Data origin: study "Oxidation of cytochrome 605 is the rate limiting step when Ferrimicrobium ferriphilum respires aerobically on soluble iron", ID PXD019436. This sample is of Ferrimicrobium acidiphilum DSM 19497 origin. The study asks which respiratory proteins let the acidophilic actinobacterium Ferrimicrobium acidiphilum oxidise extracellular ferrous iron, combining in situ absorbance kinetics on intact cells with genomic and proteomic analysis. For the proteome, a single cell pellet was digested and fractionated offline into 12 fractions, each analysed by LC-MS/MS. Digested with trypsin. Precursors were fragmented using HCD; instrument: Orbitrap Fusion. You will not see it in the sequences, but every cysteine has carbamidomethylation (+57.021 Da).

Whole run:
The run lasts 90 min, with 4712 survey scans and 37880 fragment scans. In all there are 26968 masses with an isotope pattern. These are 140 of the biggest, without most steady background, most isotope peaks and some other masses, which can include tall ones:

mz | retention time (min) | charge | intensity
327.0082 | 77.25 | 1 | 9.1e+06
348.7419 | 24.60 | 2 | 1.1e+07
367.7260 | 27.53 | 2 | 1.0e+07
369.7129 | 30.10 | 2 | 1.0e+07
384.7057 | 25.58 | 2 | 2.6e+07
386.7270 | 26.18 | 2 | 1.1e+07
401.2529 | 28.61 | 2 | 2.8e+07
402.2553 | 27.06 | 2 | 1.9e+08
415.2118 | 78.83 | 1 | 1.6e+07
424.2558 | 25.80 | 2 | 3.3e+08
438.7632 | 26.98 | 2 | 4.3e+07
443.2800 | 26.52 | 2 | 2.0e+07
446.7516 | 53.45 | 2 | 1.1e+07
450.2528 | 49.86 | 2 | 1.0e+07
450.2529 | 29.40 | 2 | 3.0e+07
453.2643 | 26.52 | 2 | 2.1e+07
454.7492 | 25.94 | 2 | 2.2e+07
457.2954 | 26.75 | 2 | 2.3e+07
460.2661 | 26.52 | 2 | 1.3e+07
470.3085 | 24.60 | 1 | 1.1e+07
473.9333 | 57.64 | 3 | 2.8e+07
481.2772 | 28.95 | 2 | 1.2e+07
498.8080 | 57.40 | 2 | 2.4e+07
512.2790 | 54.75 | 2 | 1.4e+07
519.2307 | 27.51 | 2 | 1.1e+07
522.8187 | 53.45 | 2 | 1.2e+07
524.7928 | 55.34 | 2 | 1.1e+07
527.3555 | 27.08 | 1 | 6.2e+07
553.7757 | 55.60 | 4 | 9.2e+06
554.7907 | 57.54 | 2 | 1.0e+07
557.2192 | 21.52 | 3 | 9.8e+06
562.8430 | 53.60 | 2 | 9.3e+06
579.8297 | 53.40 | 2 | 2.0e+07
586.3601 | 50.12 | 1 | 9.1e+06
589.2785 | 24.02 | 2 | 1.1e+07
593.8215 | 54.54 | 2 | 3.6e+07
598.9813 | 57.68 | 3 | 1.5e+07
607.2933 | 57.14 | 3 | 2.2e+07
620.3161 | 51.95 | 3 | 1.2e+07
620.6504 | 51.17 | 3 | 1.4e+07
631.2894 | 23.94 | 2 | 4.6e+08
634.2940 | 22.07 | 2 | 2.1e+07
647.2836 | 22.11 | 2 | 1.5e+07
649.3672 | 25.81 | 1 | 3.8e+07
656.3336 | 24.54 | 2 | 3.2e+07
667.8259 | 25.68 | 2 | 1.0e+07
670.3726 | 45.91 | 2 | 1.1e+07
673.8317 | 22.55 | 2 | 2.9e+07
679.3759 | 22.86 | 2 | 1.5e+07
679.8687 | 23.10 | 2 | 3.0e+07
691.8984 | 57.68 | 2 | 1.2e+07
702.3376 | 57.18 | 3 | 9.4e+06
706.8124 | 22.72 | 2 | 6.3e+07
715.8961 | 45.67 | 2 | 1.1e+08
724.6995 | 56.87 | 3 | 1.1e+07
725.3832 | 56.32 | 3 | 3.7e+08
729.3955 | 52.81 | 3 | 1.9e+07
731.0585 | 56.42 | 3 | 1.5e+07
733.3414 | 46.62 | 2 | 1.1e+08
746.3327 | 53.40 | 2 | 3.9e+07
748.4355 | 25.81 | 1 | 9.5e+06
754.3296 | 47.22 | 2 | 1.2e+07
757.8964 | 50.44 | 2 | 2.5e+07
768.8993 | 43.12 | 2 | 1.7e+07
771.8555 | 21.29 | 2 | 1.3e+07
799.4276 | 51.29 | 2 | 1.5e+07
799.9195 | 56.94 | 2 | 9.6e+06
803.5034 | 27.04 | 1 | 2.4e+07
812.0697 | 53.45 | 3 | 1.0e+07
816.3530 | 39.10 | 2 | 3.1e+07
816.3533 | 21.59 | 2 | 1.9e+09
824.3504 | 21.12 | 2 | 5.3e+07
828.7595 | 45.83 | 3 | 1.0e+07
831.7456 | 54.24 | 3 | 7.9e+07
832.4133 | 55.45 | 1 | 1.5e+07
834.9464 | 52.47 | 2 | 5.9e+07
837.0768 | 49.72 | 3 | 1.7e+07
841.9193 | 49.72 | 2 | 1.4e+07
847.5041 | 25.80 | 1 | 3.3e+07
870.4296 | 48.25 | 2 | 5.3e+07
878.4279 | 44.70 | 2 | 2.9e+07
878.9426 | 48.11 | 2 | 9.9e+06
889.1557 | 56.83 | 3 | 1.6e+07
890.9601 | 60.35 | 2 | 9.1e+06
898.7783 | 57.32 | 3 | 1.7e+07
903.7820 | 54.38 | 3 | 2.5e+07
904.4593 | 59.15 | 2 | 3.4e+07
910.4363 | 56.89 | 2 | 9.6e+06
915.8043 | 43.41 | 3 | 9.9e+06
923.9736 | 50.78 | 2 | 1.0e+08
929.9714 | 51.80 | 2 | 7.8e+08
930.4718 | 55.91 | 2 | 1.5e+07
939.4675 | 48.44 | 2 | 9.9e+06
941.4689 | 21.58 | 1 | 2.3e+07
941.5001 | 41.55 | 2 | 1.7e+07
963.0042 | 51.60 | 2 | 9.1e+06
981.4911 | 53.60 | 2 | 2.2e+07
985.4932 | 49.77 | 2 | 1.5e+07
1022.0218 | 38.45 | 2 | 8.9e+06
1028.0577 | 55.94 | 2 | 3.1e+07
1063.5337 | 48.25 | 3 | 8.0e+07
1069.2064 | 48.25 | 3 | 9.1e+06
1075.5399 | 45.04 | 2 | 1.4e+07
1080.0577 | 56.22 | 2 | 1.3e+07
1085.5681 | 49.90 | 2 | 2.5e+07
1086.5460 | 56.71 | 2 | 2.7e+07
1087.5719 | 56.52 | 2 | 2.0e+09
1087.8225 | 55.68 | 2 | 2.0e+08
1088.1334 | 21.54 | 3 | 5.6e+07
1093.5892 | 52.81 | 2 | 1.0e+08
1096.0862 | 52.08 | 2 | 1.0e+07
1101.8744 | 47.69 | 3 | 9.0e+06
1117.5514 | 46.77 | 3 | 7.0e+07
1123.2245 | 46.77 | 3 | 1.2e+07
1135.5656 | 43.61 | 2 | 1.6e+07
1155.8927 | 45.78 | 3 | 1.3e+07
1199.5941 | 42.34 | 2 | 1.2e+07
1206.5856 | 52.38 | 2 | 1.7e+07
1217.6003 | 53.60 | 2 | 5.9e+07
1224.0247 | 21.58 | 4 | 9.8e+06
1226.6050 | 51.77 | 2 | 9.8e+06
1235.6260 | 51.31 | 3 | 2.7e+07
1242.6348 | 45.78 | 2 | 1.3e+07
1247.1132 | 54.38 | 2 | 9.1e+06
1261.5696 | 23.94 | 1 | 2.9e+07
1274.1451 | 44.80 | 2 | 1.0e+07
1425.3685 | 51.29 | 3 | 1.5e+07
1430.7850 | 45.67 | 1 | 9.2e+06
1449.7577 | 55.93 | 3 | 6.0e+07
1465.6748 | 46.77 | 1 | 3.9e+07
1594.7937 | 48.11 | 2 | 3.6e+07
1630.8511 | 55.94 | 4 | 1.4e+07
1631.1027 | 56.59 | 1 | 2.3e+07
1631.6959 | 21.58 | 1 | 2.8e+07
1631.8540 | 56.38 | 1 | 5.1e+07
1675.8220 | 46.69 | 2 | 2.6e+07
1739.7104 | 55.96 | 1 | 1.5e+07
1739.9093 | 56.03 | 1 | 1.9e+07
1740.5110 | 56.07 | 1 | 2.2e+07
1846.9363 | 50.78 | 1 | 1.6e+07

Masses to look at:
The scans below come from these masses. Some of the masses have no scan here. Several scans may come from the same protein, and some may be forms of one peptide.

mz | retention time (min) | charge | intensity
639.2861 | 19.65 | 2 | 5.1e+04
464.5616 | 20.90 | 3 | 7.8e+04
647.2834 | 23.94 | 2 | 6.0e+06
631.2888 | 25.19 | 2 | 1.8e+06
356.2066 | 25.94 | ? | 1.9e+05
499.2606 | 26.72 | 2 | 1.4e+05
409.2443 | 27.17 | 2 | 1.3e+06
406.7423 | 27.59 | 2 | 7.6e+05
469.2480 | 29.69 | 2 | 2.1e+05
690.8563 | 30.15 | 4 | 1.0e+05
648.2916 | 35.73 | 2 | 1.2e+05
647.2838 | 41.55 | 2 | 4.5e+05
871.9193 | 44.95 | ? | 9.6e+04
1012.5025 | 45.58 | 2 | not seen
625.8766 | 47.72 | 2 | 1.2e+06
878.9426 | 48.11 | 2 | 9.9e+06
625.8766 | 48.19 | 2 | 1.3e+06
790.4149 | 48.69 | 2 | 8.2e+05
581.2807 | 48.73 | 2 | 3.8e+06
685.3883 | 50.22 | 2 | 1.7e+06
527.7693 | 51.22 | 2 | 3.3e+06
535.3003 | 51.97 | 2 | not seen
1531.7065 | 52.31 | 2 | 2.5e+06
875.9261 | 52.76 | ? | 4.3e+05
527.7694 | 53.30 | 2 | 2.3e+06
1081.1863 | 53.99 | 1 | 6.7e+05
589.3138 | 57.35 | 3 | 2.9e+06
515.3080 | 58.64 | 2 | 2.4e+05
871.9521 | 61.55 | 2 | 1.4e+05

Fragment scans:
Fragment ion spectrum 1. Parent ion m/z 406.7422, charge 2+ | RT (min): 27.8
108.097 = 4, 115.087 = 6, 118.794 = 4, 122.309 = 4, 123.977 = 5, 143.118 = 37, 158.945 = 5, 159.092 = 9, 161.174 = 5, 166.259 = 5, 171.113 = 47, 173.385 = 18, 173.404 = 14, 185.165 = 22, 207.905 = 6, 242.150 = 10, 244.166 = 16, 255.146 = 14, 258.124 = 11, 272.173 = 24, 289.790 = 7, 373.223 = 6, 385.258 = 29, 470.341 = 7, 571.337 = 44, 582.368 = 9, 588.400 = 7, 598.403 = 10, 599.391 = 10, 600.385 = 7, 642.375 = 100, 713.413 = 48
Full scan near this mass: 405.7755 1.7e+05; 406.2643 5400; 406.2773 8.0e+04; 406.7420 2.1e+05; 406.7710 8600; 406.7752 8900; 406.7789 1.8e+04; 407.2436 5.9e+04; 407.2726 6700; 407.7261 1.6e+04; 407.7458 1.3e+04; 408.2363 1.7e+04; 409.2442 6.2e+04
Marked peaks: {"272.173": "y2", "385.258": "y3", "571.337": "y4", "642.375": "y5", "713.413": "y6", "171.113": "b2", "242.150": "b3", "255.146": "y2-NH3", "143.118": "a2", "258.124": "internal-AW", "159.092": "W immonium"}
Sequence: VAAWIPR
Match probability: 0.99
Alternative assignments: n/a

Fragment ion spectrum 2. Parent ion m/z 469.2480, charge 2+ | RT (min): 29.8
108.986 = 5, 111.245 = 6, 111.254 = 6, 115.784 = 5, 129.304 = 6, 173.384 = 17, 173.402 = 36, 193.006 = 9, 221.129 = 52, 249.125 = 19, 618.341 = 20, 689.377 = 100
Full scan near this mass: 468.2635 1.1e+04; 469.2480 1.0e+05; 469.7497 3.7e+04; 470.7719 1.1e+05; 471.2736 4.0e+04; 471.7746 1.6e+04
Marked peaks: {"618.341": "y5", "689.377": "y6", "249.125": "b2", "221.129": "a2"}
Sequence: TFASWVAR
Match probability: 0.90
Alternative assignments: n/a

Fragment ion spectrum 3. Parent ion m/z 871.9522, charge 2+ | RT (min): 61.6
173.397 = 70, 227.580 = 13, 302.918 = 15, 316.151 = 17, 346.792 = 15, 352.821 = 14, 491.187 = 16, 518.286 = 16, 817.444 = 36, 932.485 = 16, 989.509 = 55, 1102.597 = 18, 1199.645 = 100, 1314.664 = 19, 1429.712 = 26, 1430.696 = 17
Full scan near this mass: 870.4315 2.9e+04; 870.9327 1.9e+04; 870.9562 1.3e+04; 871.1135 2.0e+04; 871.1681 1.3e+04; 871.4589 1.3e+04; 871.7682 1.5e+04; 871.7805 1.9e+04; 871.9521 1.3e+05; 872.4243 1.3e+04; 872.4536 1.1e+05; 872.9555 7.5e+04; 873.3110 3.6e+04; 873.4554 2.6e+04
Marked peaks: {"518.286": "y4", "817.444": "y6", "932.485": "y7", "989.509": "y8", "1102.597": "y9", "1199.645": "y10", "1314.664": "y11", "1429.712": "y12", "316.151": "internal-SLD"}
Sequence: LSLDDPIGDWITELR
Match probability: 0.99
Alternative assignments: n/a

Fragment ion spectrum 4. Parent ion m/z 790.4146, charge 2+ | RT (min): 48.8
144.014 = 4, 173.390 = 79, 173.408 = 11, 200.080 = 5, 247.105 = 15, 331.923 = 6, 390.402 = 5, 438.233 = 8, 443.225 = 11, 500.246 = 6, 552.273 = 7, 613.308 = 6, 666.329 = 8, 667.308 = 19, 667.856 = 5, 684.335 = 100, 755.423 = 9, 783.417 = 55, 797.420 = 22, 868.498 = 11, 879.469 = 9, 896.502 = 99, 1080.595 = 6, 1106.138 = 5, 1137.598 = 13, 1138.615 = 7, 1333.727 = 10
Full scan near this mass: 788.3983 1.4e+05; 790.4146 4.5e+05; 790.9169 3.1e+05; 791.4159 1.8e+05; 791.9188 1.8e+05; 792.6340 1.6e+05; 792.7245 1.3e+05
Marked peaks: {"247.105": "y2", "443.225": "y4", "500.246": "y5", "797.420": "y8", "613.308": "b5", "684.335": "b6", "783.417": "b7", "896.502": "b8", "1080.595": "b10", "1137.598": "b11", "1333.727": "b13", "666.329": "b6-H2O", "667.308": "b6-NH3", "879.469": "b8-NH3", "755.423": "a7", "438.233": "internal-PSGPV"}
Sequence: IHFNTAVLPSGPVNN
Match probability: 0.99
Alternative assignments: n/a

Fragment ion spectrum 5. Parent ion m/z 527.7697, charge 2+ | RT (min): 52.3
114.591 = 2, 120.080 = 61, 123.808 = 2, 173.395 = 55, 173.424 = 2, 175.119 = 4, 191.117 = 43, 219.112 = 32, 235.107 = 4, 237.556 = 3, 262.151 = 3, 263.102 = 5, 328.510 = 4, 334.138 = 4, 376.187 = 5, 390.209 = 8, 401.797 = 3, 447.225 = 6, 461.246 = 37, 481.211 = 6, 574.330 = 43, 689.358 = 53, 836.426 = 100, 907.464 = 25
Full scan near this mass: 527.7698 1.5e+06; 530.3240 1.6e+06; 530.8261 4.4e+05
Marked peaks: {"175.119": "y1", "262.151": "y2", "390.209": "y3", "461.246": "y4", "574.330": "y5", "689.358": "y6", "836.426": "y7", "907.464": "y8", "219.112": "b2", "481.211": "b4", "191.117": "a2", "235.107": "internal-FD-CO", "263.102": "internal-FD", "334.138": "internal-AFD", "376.187": "internal-FDL", "447.225": "internal-AFDL", "120.080": "F immonium"}
Sequence: FAFDLAQSR
Match probability: 0.99
Alternative assignments: n/a

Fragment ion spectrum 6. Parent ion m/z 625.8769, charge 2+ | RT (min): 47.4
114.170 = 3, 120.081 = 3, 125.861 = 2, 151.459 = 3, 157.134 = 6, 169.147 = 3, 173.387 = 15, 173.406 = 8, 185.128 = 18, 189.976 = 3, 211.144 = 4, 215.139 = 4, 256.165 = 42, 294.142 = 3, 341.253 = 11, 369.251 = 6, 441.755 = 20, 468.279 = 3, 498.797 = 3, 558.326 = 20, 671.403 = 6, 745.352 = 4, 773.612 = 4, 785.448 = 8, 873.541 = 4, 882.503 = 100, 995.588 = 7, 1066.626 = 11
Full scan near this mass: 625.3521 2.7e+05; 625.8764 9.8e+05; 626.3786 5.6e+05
Marked peaks: {"558.326": "y5", "671.403": "y6", "785.448": "y7", "882.503": "y8", "441.755": "y8++", "995.588": "y9", "1066.626": "y10", "185.128": "b2", "256.165": "b3", "369.251": "b4", "157.134": "a2", "341.253": "a4", "211.144": "internal-LP"}
Sequence: LAALPNLPSQVK
Match probability: 0.99
Alternative assignments: n/a

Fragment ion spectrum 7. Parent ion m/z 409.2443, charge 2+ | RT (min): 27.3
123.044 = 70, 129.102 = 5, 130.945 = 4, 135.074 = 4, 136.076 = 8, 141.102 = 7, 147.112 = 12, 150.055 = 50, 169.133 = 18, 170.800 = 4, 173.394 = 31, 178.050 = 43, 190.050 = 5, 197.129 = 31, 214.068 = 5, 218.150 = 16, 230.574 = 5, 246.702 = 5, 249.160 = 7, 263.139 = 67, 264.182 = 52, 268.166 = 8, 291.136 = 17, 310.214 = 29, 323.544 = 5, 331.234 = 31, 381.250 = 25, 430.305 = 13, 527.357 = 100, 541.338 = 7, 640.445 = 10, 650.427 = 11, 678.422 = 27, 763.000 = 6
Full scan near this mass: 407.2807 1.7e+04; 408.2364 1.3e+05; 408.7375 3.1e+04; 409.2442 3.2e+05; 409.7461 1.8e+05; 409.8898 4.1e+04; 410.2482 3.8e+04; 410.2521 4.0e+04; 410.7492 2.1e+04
Marked peaks: nothing assigned
Sequence: unknown

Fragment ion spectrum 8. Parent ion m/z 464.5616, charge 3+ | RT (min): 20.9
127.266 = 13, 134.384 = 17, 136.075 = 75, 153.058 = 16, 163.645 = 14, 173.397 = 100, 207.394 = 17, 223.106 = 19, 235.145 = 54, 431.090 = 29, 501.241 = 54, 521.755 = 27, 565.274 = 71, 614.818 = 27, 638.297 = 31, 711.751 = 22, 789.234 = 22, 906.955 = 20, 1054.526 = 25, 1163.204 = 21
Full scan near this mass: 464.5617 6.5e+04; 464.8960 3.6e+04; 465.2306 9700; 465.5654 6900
Marked peaks: {"501.241": "y4", "638.297": "y5", "521.755": "y8++", "565.274": "y9++", "235.145": "a2", "136.075": "Y immonium"}
Sequence: YVSYLQHPNDR
Match probability: 0.99
Alternative assignments: n/a

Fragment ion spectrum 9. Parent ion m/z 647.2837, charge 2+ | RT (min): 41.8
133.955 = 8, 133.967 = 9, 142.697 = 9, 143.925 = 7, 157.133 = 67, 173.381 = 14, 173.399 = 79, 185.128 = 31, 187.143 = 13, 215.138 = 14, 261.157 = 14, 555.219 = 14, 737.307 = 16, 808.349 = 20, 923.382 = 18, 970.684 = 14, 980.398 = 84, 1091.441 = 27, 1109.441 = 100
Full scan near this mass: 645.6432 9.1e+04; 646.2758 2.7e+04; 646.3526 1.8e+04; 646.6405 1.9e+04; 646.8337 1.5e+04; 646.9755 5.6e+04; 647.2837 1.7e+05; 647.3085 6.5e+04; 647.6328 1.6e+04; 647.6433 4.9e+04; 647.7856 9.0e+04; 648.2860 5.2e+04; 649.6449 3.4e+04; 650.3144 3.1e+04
Marked peaks: {"261.157": "y2", "737.307": "y5", "808.349": "y6", "923.382": "y7", "980.398": "y8", "1109.441": "y9", "555.219": "y9++", "185.128": "b2", "1091.441": "y9-H2O", "157.133": "a2"}
Sequence: ALEGDAEW[+31.9898]ENK
Match probability: 0.85
Alternative assignments: n/a

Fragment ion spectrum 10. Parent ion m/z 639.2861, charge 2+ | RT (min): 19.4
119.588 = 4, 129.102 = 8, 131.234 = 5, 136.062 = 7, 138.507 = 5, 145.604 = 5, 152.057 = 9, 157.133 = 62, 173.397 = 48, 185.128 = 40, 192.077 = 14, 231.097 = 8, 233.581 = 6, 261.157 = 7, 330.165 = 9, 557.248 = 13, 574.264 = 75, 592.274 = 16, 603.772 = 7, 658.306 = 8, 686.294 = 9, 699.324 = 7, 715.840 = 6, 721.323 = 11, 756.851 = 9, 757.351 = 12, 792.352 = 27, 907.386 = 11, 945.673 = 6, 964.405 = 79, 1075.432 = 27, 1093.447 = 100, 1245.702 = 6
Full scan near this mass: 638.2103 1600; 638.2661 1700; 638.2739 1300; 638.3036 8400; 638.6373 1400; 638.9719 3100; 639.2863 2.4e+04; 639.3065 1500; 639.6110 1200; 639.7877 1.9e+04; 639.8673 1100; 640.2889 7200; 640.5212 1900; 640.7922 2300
Compared with scan 9, this peptide measures about 16.00 Da lighter. The peaks in common include scan 9's b2 and y2. Shifted by that mass: that scan's y5 to 721.323, y6 to 792.352, y7 to 907.386, y8 to 964.405, y9 to 1093.447.
Marked peaks: {"261.157": "y2", "592.274": "y4", "721.323": "y5", "792.352": "y6", "907.386": "y7", "964.405": "y8", "1093.447": "y9", "603.772": "y10++", "185.128": "b2", "557.248": "b6", "686.294": "b7", "129.102": "y1-H2O", "574.264": "y4-H2O", "1075.432": "y9-H2O", "157.133": "a2", "658.306": "a7"}
Sequence: ALEGDAEW[+15.9949]ENK
Match probability: 0.75
Alternative assignments: n/a

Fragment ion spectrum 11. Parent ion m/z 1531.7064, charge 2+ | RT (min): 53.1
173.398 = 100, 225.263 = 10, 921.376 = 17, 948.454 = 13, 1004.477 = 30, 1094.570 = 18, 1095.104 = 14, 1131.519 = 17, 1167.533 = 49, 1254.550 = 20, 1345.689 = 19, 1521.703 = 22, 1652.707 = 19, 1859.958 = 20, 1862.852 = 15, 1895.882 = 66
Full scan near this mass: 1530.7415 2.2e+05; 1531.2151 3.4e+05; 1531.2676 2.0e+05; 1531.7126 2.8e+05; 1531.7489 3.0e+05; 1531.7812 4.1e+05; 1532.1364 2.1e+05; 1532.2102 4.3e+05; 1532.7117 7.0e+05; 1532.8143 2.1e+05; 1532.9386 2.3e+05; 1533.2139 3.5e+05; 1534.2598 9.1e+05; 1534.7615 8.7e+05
Marked peaks: {"1004.477": "y9", "1254.550": "y11", "1521.703": "y14", "948.454": "y17++", "1167.533": "b12", "1895.882": "b19"}
Sequence: TASSYDGAGFPIPNYGPISYPNYVN[+0.9840]GDPK
Match probability: 0.45
Alternative assignments: TASSYDGAGFPIPNYGPISYPN[+0.9840]YVNGDPK - 0.10
Too few site-determining ions to place the modification firmly.

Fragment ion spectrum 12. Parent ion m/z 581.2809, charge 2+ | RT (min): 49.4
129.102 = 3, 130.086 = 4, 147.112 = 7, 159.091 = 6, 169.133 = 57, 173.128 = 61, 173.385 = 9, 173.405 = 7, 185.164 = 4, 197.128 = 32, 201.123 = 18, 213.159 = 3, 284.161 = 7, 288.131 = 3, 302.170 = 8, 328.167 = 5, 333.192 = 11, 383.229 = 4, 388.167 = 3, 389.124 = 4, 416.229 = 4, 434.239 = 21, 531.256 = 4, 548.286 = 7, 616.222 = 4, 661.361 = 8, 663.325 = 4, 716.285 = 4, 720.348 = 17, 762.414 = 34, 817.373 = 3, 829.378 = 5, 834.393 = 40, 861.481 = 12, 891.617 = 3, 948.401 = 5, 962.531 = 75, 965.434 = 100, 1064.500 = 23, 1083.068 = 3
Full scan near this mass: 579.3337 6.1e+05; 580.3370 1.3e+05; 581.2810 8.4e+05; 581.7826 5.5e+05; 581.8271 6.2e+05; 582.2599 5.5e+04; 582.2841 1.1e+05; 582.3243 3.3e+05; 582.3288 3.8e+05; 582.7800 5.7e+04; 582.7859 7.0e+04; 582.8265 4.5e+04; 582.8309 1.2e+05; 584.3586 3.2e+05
Marked peaks: {"147.112": "y1", "333.192": "y2", "663.325": "y5", "720.348": "y6", "834.393": "y7", "965.434": "y8", "1064.500": "y9", "197.128": "b2", "328.167": "b3", "716.285": "b7", "829.378": "b8", "129.102": "y1-H2O", "130.086": "y1-NH3", "817.373": "y7-NH3", "948.401": "y8-NH3", "169.133": "a2", "388.167": "internal-GGCI", "389.124": "internal-NGGC", "159.091": "W immonium"}
Sequence: PVMNGGCIWK
Match probability: 0.99
Alternative assignments: n/a

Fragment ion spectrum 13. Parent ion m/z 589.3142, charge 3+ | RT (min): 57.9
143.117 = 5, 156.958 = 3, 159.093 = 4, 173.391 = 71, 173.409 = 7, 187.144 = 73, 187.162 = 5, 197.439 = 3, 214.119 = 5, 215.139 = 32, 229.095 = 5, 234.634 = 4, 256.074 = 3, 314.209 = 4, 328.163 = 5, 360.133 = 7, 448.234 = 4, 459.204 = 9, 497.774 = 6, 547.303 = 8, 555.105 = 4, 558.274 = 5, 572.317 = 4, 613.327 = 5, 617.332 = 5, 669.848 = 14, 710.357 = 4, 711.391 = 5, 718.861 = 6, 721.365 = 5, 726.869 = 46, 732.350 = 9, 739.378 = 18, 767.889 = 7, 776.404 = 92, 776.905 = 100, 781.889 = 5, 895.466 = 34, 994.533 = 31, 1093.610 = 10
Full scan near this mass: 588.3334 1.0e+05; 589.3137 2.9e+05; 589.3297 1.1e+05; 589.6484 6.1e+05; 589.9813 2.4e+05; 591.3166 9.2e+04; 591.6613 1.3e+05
Marked peaks: {"739.378": "y6", "895.466": "y8", "448.234": "y8++", "994.533": "y9", "497.774": "y9++", "1093.610": "y10", "547.303": "y10++", "669.848": "y12++", "726.869": "y13++", "776.404": "y14++", "215.139": "b2", "314.209": "b3", "721.365": "y6-H2O", "767.889": "y14-NH3++", "187.144": "a2", "214.119": "internal-VN", "229.095": "internal-NN", "328.163": "internal-VNN", "360.133": "internal-NNM", "459.204": "internal-VNNM", "776.905": "y14++ M+1"}
Sequence: TLVNNMVVGVSEGYRK
Match probability: 0.90
Alternative assignments: n/a

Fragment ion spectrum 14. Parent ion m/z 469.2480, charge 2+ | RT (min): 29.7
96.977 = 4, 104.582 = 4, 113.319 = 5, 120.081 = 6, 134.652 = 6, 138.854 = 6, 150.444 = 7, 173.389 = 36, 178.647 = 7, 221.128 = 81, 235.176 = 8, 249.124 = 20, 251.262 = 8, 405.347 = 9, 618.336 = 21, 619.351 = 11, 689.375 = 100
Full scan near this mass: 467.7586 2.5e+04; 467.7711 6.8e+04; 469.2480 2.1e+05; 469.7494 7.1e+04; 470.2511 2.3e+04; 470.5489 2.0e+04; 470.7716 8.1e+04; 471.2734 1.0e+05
The same precursor as scan 2 and at about the same time. The peaks in common include scan 2's b2, y5 and y6.
Marked peaks: {"618.336": "y5", "689.375": "y6", "249.124": "b2", "221.128": "a2", "120.081": "F immonium"}
Sequence: TFASWVAR
Match probability: 0.90
Alternative assignments: n/a

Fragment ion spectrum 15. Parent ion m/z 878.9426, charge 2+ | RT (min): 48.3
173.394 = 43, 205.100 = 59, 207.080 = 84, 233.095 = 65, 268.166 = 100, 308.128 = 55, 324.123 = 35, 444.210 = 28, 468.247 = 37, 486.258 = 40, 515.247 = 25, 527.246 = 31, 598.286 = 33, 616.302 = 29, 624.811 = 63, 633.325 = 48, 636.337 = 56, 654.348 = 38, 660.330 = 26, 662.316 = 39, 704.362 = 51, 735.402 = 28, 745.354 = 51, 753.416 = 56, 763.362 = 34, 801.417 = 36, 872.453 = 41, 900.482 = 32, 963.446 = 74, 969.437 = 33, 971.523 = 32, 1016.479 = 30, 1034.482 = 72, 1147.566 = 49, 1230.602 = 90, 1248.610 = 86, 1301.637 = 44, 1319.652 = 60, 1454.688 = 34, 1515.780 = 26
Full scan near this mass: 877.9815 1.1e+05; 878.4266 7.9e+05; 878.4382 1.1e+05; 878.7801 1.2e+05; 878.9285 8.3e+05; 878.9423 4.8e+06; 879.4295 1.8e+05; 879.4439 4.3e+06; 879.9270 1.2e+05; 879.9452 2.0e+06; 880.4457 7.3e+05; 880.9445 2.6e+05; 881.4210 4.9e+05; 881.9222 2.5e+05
Marked peaks: nothing assigned
Sequence: no confident match

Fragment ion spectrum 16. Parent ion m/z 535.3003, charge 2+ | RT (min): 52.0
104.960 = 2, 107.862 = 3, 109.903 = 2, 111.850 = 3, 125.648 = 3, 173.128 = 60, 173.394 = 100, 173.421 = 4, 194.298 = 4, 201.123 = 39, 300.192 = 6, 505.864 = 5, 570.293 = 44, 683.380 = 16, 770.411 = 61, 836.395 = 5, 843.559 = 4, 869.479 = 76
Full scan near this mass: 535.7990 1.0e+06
Marked peaks: {"570.293": "y4", "683.380": "y5", "770.411": "y6", "869.479": "y7", "201.123": "b2", "300.192": "b3", "173.128": "a2"}
Sequence: SLVSLPYYK
Match probability: 0.99
Alternative assignments: n/a

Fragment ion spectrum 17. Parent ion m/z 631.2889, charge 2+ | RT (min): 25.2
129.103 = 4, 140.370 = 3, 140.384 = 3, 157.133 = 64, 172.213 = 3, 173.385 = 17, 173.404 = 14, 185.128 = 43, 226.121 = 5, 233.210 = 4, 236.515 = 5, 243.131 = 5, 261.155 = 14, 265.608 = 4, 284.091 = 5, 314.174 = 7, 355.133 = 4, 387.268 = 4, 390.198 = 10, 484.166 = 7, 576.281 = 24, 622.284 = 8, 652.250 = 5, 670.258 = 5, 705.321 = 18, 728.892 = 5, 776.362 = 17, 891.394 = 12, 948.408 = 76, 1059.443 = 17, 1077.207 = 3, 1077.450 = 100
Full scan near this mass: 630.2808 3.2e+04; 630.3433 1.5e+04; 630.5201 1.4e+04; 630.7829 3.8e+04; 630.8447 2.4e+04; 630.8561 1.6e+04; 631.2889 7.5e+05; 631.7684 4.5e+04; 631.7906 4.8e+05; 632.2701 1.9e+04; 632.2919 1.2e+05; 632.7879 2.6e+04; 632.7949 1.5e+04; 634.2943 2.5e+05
Relative to scan 9, the neutral mass is about 31.99 Da lighter. The peaks in common include that scan's b2 and y2. Shifted by that mass: scan 9's y5 to 705.321, y6 to 776.362, y7 to 891.394, y8 to 948.408, y9 to 1077.450.
Marked peaks: {"261.155": "y2", "390.198": "y3", "576.281": "y4", "705.321": "y5", "776.362": "y6", "891.394": "y7", "948.408": "y8", "1077.450": "y9", "185.128": "b2", "314.174": "b3", "129.103": "y1-H2O", "1059.443": "y9-H2O", "157.133": "a2", "622.284": "p-H2O++"}
Sequence: ALEGDAEWENK
Match probability: 0.99
Alternative assignments: n/a

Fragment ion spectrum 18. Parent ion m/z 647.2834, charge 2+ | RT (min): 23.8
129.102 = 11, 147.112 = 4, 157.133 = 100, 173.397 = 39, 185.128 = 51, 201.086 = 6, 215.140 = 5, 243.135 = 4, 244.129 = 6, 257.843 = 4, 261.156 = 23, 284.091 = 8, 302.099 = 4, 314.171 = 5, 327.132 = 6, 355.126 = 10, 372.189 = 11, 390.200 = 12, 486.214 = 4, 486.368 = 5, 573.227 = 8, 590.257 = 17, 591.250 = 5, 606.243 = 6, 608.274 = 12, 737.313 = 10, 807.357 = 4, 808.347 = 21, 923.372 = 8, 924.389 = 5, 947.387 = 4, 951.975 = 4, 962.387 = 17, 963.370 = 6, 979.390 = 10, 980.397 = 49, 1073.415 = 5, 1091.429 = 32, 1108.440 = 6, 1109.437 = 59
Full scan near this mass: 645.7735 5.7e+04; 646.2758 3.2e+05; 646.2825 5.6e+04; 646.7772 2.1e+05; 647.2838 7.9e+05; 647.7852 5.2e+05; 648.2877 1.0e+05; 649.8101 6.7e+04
Same precursor as scan 9, but 18 min earlier. Recurring here: scan 9's b2, y2, y5, y6, y7, y8 and y9.
Marked peaks: {"147.112": "y1", "261.156": "y2", "390.200": "y3", "608.274": "y4", "737.313": "y5", "808.347": "y6", "923.372": "y7", "980.397": "y8", "1109.437": "y9", "185.128": "b2", "314.171": "b3", "486.214": "b5", "129.102": "y1-H2O", "244.129": "y2-NH3", "372.189": "y3-H2O", "590.257": "y4-H2O", "591.250": "y4-NH3", "962.387": "y8-H2O", "963.370": "y8-NH3", "1091.429": "y9-H2O", "157.133": "a2", "201.086": "internal-AE", "215.140": "internal-LE-CO", "243.135": "internal-LE", "302.099": "internal-EGD"}
Sequence: ALEGDAEW[+31.9898]ENK
Match probability: 0.90
Alternative assignments: n/a

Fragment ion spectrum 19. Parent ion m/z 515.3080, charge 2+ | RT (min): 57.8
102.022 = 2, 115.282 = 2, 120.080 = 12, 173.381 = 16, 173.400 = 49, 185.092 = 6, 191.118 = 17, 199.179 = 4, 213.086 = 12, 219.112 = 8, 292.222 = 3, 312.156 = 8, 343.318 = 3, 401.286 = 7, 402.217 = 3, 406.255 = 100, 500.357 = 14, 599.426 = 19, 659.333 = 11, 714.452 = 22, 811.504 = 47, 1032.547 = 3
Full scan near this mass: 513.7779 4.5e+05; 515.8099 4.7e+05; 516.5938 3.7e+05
Marked peaks: {"401.286": "y3", "500.357": "y4", "599.426": "y5", "714.452": "y6", "811.504": "y7", "406.255": "y7++", "219.112": "b2", "191.118": "a2", "185.092": "internal-PD-CO", "213.086": "internal-PD", "312.156": "internal-PDV", "120.080": "F immonium"}
Sequence: FAPDVVLLR
Match probability: 0.99
Alternative assignments: n/a

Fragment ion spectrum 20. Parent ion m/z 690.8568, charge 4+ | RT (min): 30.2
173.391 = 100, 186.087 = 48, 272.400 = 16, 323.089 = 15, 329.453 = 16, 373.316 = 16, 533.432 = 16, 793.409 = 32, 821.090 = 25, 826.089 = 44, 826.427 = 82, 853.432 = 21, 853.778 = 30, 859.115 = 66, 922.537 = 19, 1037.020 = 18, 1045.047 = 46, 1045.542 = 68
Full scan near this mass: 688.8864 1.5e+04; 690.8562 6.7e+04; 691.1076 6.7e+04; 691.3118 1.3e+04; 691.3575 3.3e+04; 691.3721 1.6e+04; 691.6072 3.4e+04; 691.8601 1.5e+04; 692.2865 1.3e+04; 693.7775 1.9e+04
Marked peaks: {"1045.047": "y19++", "826.089": "y22+++", "859.115": "y23+++", "186.087": "b2", "826.427": "b8", "1045.542": "y19++ M+1"}
Sequence: GQVVCKPGSITPHTEFEANVYVLSK
Match probability: 0.60
Alternative assignments: n/a

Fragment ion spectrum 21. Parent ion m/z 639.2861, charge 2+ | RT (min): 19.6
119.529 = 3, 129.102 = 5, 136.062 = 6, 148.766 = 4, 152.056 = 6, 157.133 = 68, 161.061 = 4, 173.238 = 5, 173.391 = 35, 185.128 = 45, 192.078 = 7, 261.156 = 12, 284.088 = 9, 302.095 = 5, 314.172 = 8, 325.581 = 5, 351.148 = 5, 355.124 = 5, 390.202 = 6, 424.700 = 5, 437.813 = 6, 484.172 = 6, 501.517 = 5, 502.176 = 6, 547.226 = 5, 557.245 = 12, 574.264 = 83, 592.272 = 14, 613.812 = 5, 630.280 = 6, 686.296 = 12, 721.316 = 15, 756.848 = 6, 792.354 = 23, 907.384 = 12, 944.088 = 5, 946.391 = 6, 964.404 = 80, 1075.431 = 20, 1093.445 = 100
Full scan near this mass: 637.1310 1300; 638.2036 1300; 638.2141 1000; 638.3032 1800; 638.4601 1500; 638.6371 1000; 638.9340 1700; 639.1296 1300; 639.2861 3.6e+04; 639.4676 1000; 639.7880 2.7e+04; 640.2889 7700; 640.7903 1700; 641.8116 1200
Against scan 17, the neutral mass is about 15.99 Da heavier. Shared peaks include scan 17's b2, b3, y2 and y3. Shifted by that mass: scan 17's y4 to 592.272, y5 to 721.316, y6 to 792.354, y7 to 907.384, y8 to 964.404.
Marked peaks: {"261.156": "y2", "390.202": "y3", "592.272": "y4", "721.316": "y5", "792.354": "y6", "907.384": "y7", "964.404": "y8", "1093.445": "y9", "547.226": "y9++", "185.128": "b2", "314.172": "b3", "686.296": "b7", "129.102": "y1-H2O", "574.264": "y4-H2O", "946.391": "y8-H2O", "1075.431": "y9-H2O", "157.133": "a2", "630.280": "p-H2O++"}
Sequence: ALEGDAEW[+15.9949]ENK
Match probability: 0.90
Alternative assignments: n/a

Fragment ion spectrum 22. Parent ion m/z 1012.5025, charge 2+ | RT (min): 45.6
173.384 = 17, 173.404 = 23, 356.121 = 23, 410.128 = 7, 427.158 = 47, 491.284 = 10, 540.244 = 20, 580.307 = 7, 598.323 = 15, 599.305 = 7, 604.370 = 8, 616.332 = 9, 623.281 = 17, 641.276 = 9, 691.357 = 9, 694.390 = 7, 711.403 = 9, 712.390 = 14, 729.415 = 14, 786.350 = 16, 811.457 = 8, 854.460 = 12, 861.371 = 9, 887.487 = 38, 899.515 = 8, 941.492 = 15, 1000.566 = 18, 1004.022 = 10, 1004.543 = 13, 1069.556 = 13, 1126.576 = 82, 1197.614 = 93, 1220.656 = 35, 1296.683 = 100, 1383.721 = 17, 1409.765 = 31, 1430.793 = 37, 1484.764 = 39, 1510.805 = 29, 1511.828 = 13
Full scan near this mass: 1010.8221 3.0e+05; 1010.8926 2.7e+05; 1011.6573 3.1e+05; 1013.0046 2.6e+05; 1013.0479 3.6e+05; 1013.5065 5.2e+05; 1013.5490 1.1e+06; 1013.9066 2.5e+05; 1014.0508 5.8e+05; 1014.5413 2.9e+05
Marked peaks: nothing assigned
Sequence: none found
Seems to contain ions of: IVSNTTIVAGQSSYLSSVAK [z=2] - y5 491.284, y6 604.370, b6 616.332, b7 729.415, y8 854.460, b9 899.515, y9 941.492, y10 1069.556, y11 1126.576, y12 1197.614, y13 1296.683, y14 1409.765, y15 1510.805

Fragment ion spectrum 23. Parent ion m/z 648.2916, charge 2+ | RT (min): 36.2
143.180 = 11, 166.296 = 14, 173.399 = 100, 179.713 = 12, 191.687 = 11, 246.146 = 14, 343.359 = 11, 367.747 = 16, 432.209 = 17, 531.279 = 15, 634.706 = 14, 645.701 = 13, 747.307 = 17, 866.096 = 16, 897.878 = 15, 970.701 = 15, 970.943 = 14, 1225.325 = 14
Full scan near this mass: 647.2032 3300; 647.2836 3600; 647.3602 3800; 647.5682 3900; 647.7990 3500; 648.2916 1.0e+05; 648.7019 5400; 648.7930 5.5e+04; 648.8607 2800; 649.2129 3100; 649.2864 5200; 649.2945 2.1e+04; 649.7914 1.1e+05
Marked peaks: {"246.146": "y3", "432.209": "y5", "531.279": "y6", "747.307": "b7-H2O"}
Sequence: ENTEGAYVGEGGL
Match probability: 0.90
Alternative assignments: n/a

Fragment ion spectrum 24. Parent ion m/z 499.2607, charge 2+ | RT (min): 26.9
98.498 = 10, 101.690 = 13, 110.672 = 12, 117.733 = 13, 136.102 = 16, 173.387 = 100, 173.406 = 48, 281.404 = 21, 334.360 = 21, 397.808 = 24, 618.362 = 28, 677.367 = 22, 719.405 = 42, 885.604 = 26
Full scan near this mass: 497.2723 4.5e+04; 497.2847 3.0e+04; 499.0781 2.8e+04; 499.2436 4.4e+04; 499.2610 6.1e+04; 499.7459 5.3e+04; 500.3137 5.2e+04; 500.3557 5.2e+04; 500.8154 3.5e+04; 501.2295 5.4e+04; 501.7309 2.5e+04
Marked peaks: {"618.362": "y6", "719.405": "y7"}
Sequence: MFTSLATAR
Match probability: 0.90
Alternative assignments: n/a

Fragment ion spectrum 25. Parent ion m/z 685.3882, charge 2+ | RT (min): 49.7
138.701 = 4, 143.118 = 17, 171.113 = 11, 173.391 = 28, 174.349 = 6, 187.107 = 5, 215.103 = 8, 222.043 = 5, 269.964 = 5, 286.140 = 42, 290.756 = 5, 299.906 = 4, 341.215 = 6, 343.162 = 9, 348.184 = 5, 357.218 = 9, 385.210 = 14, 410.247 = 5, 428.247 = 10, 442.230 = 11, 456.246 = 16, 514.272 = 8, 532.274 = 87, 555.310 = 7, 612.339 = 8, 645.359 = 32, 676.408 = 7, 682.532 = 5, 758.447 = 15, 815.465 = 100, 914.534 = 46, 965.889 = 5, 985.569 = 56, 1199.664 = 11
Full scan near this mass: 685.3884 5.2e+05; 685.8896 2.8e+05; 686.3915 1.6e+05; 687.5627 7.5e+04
Marked peaks: {"348.184": "y4", "532.274": "y6", "645.359": "y7", "758.447": "y8", "815.465": "y9", "914.534": "y10", "985.569": "y11", "1199.664": "y13", "171.113": "b2", "286.140": "b3", "385.210": "b4", "456.246": "b5", "555.310": "b6", "612.339": "b7", "187.107": "y2-NH3", "143.118": "a2", "215.103": "internal-DV"}
Sequence: GIDVAVGLLPSGSGK
Match probability: 0.99
Alternative assignments: n/a

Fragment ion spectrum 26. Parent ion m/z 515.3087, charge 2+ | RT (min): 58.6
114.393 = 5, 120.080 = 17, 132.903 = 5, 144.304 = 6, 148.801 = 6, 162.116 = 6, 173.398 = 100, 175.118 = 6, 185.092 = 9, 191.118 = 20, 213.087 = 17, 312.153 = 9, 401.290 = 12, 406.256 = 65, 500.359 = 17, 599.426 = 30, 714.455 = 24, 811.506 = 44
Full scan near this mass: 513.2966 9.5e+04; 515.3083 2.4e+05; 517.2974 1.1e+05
Same precursor as scan 19. The peaks in common include scan 19's y3, y4, y5, y6, y7 and y7++.
Marked peaks: {"175.118": "y1", "401.290": "y3", "500.359": "y4", "599.426": "y5", "714.455": "y6", "811.506": "y7", "406.256": "y7++", "191.118": "a2", "185.092": "internal-PD-CO", "213.087": "internal-PD", "120.080": "F immonium"}
Sequence: FAPDVVLLR
Match probability: 0.99
Alternative assignments: n/a

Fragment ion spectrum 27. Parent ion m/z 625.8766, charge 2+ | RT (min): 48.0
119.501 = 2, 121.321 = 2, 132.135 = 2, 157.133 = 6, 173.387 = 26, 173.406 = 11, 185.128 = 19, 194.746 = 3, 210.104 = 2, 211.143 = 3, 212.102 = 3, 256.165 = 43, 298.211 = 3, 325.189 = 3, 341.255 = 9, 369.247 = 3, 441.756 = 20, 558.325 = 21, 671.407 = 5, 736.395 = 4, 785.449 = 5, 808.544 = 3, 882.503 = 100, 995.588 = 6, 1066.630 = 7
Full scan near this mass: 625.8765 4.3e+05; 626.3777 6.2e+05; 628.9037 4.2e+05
The same precursor as scan 6. Shared peaks include that scan's b4, y5, y6, y7, y8, y8++, y9 and y10.
Marked peaks: {"558.325": "y5", "671.407": "y6", "785.449": "y7", "882.503": "y8", "441.756": "y8++", "995.588": "y9", "1066.630": "y10", "185.128": "b2", "256.165": "b3", "369.247": "b4", "157.133": "a2", "341.255": "a4", "211.143": "internal-LP", "212.102": "internal-PN", "325.189": "internal-LPN"}
Sequence: LAALPNLPSQVK
Match probability: 0.99
Alternative assignments: n/a

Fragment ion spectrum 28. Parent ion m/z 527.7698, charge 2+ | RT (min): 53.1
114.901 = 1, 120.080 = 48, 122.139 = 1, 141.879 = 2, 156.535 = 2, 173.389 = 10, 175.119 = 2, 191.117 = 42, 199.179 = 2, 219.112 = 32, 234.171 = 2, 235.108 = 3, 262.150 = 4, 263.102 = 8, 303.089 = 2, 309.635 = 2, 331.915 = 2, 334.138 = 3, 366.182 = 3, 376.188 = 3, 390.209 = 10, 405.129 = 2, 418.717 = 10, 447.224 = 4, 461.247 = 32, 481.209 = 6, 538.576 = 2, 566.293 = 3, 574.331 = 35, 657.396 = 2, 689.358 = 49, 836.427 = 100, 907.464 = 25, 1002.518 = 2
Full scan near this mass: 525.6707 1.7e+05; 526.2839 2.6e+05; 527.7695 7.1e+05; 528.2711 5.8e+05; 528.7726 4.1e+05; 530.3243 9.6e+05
Same precursor as scan 5. Recurring here: scan 5's y1, y2, y3, y4, y5, y6, y7 and y8.
Marked peaks: {"175.119": "y1", "262.150": "y2", "390.209": "y3", "461.247": "y4", "574.331": "y5", "689.358": "y6", "836.427": "y7", "418.717": "y7++", "907.464": "y8", "219.112": "b2", "366.182": "b3", "481.209": "b4", "191.117": "a2", "235.108": "internal-FD-CO", "263.102": "internal-FD", "334.138": "internal-AFD", "376.188": "internal-FDL", "447.224": "internal-AFDL", "120.080": "F immonium"}
Sequence: FAFDLAQSR
Match probability: 0.99
Alternative assignments: n/a

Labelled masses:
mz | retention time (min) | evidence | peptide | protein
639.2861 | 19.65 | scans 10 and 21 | ALEGDAEW[+15.9949]ENK | tuf
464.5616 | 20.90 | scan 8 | YVSYLQHPNDR | qcrC
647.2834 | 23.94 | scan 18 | ALEGDAEW[+31.9898]ENK | tuf
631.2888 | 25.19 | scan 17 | ALEGDAEWENK | tuf
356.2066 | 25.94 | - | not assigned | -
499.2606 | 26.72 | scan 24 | MFTSLATAR | mutS
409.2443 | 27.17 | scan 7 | not assigned | -
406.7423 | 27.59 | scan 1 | VAAWIPR | mutS
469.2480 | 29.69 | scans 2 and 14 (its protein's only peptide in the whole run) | TFASWVAR | disA (rests on one peptide)
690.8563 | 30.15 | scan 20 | GQVVCKPGSITPHTEFEANVYVLSK (uncertain) | tuf, if the peptide is right
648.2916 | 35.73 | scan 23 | ENTEGAYVGEGGL | leuB
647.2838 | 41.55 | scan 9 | ALEGDAEW[+31.9898]ENK | tuf
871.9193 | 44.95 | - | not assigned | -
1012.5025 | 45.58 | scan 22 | not assigned | -
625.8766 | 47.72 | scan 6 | LAALPNLPSQVK | Uncharacterized protein (A0A0D8FYS2)
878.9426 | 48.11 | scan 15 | not assigned | -
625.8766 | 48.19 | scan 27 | LAALPNLPSQVK | Uncharacterized protein (A0A0D8FYS2)
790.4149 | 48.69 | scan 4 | IHFNTAVLPSGPVNN | msmE
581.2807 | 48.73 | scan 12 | PVMNGGCIWK | Uncharacterized protein (A0A0D8FYS2)
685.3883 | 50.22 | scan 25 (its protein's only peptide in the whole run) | GIDVAVGLLPSGSGK | tqsA (rests on one peptide)
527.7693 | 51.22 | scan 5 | FAFDLAQSR | leuB
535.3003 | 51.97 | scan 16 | SLVSLPYYK | msmE
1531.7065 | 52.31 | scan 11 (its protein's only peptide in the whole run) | TASSYDGAGFPIPNYGPISYPNYVN[+0.9840]GDPK (only a guess) | Lipoprotein (A0A0D8FY41), if the peptide is right (rests on one peptide)
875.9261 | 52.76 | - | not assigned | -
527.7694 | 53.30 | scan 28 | FAFDLAQSR | leuB
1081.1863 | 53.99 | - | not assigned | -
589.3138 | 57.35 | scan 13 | TLVNNMVVGVSEGYRK | rplF
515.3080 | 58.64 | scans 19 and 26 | FAPDVVLLR | Uncharacterized protein (A0A0D8FTN6)
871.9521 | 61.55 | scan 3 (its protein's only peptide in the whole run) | LSLDDPIGDWITELR | pbpE (rests on one peptide)

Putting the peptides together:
- Scans 1 and 24: 2 peptides of DNA mismatch repair protein MutS (mutS, A0A0D8FYD8). These scans cover residues 64-72 and 286-292 of its 532 residues.
- Scans 4 and 16: 2 peptides of Multiple sugar-binding protein (msmE, A0A0D8FU92). These scans cover residues 253-267 and 316-324 of its 389 residues.
- Scans 5, 23 and 28: 2 peptides of 3-isopropylmalate dehydrogenase (leuB, A0A0D8FWL2). These scans cover residues 126-138 and 165-173 of its 339 residues.
- Scans 6, 12 and 27: 2 peptides of Uncharacterized protein (FEAC_05160, A0A0D8FYS2). These scans cover residues 78-89 and 116-125 of its 233 residues.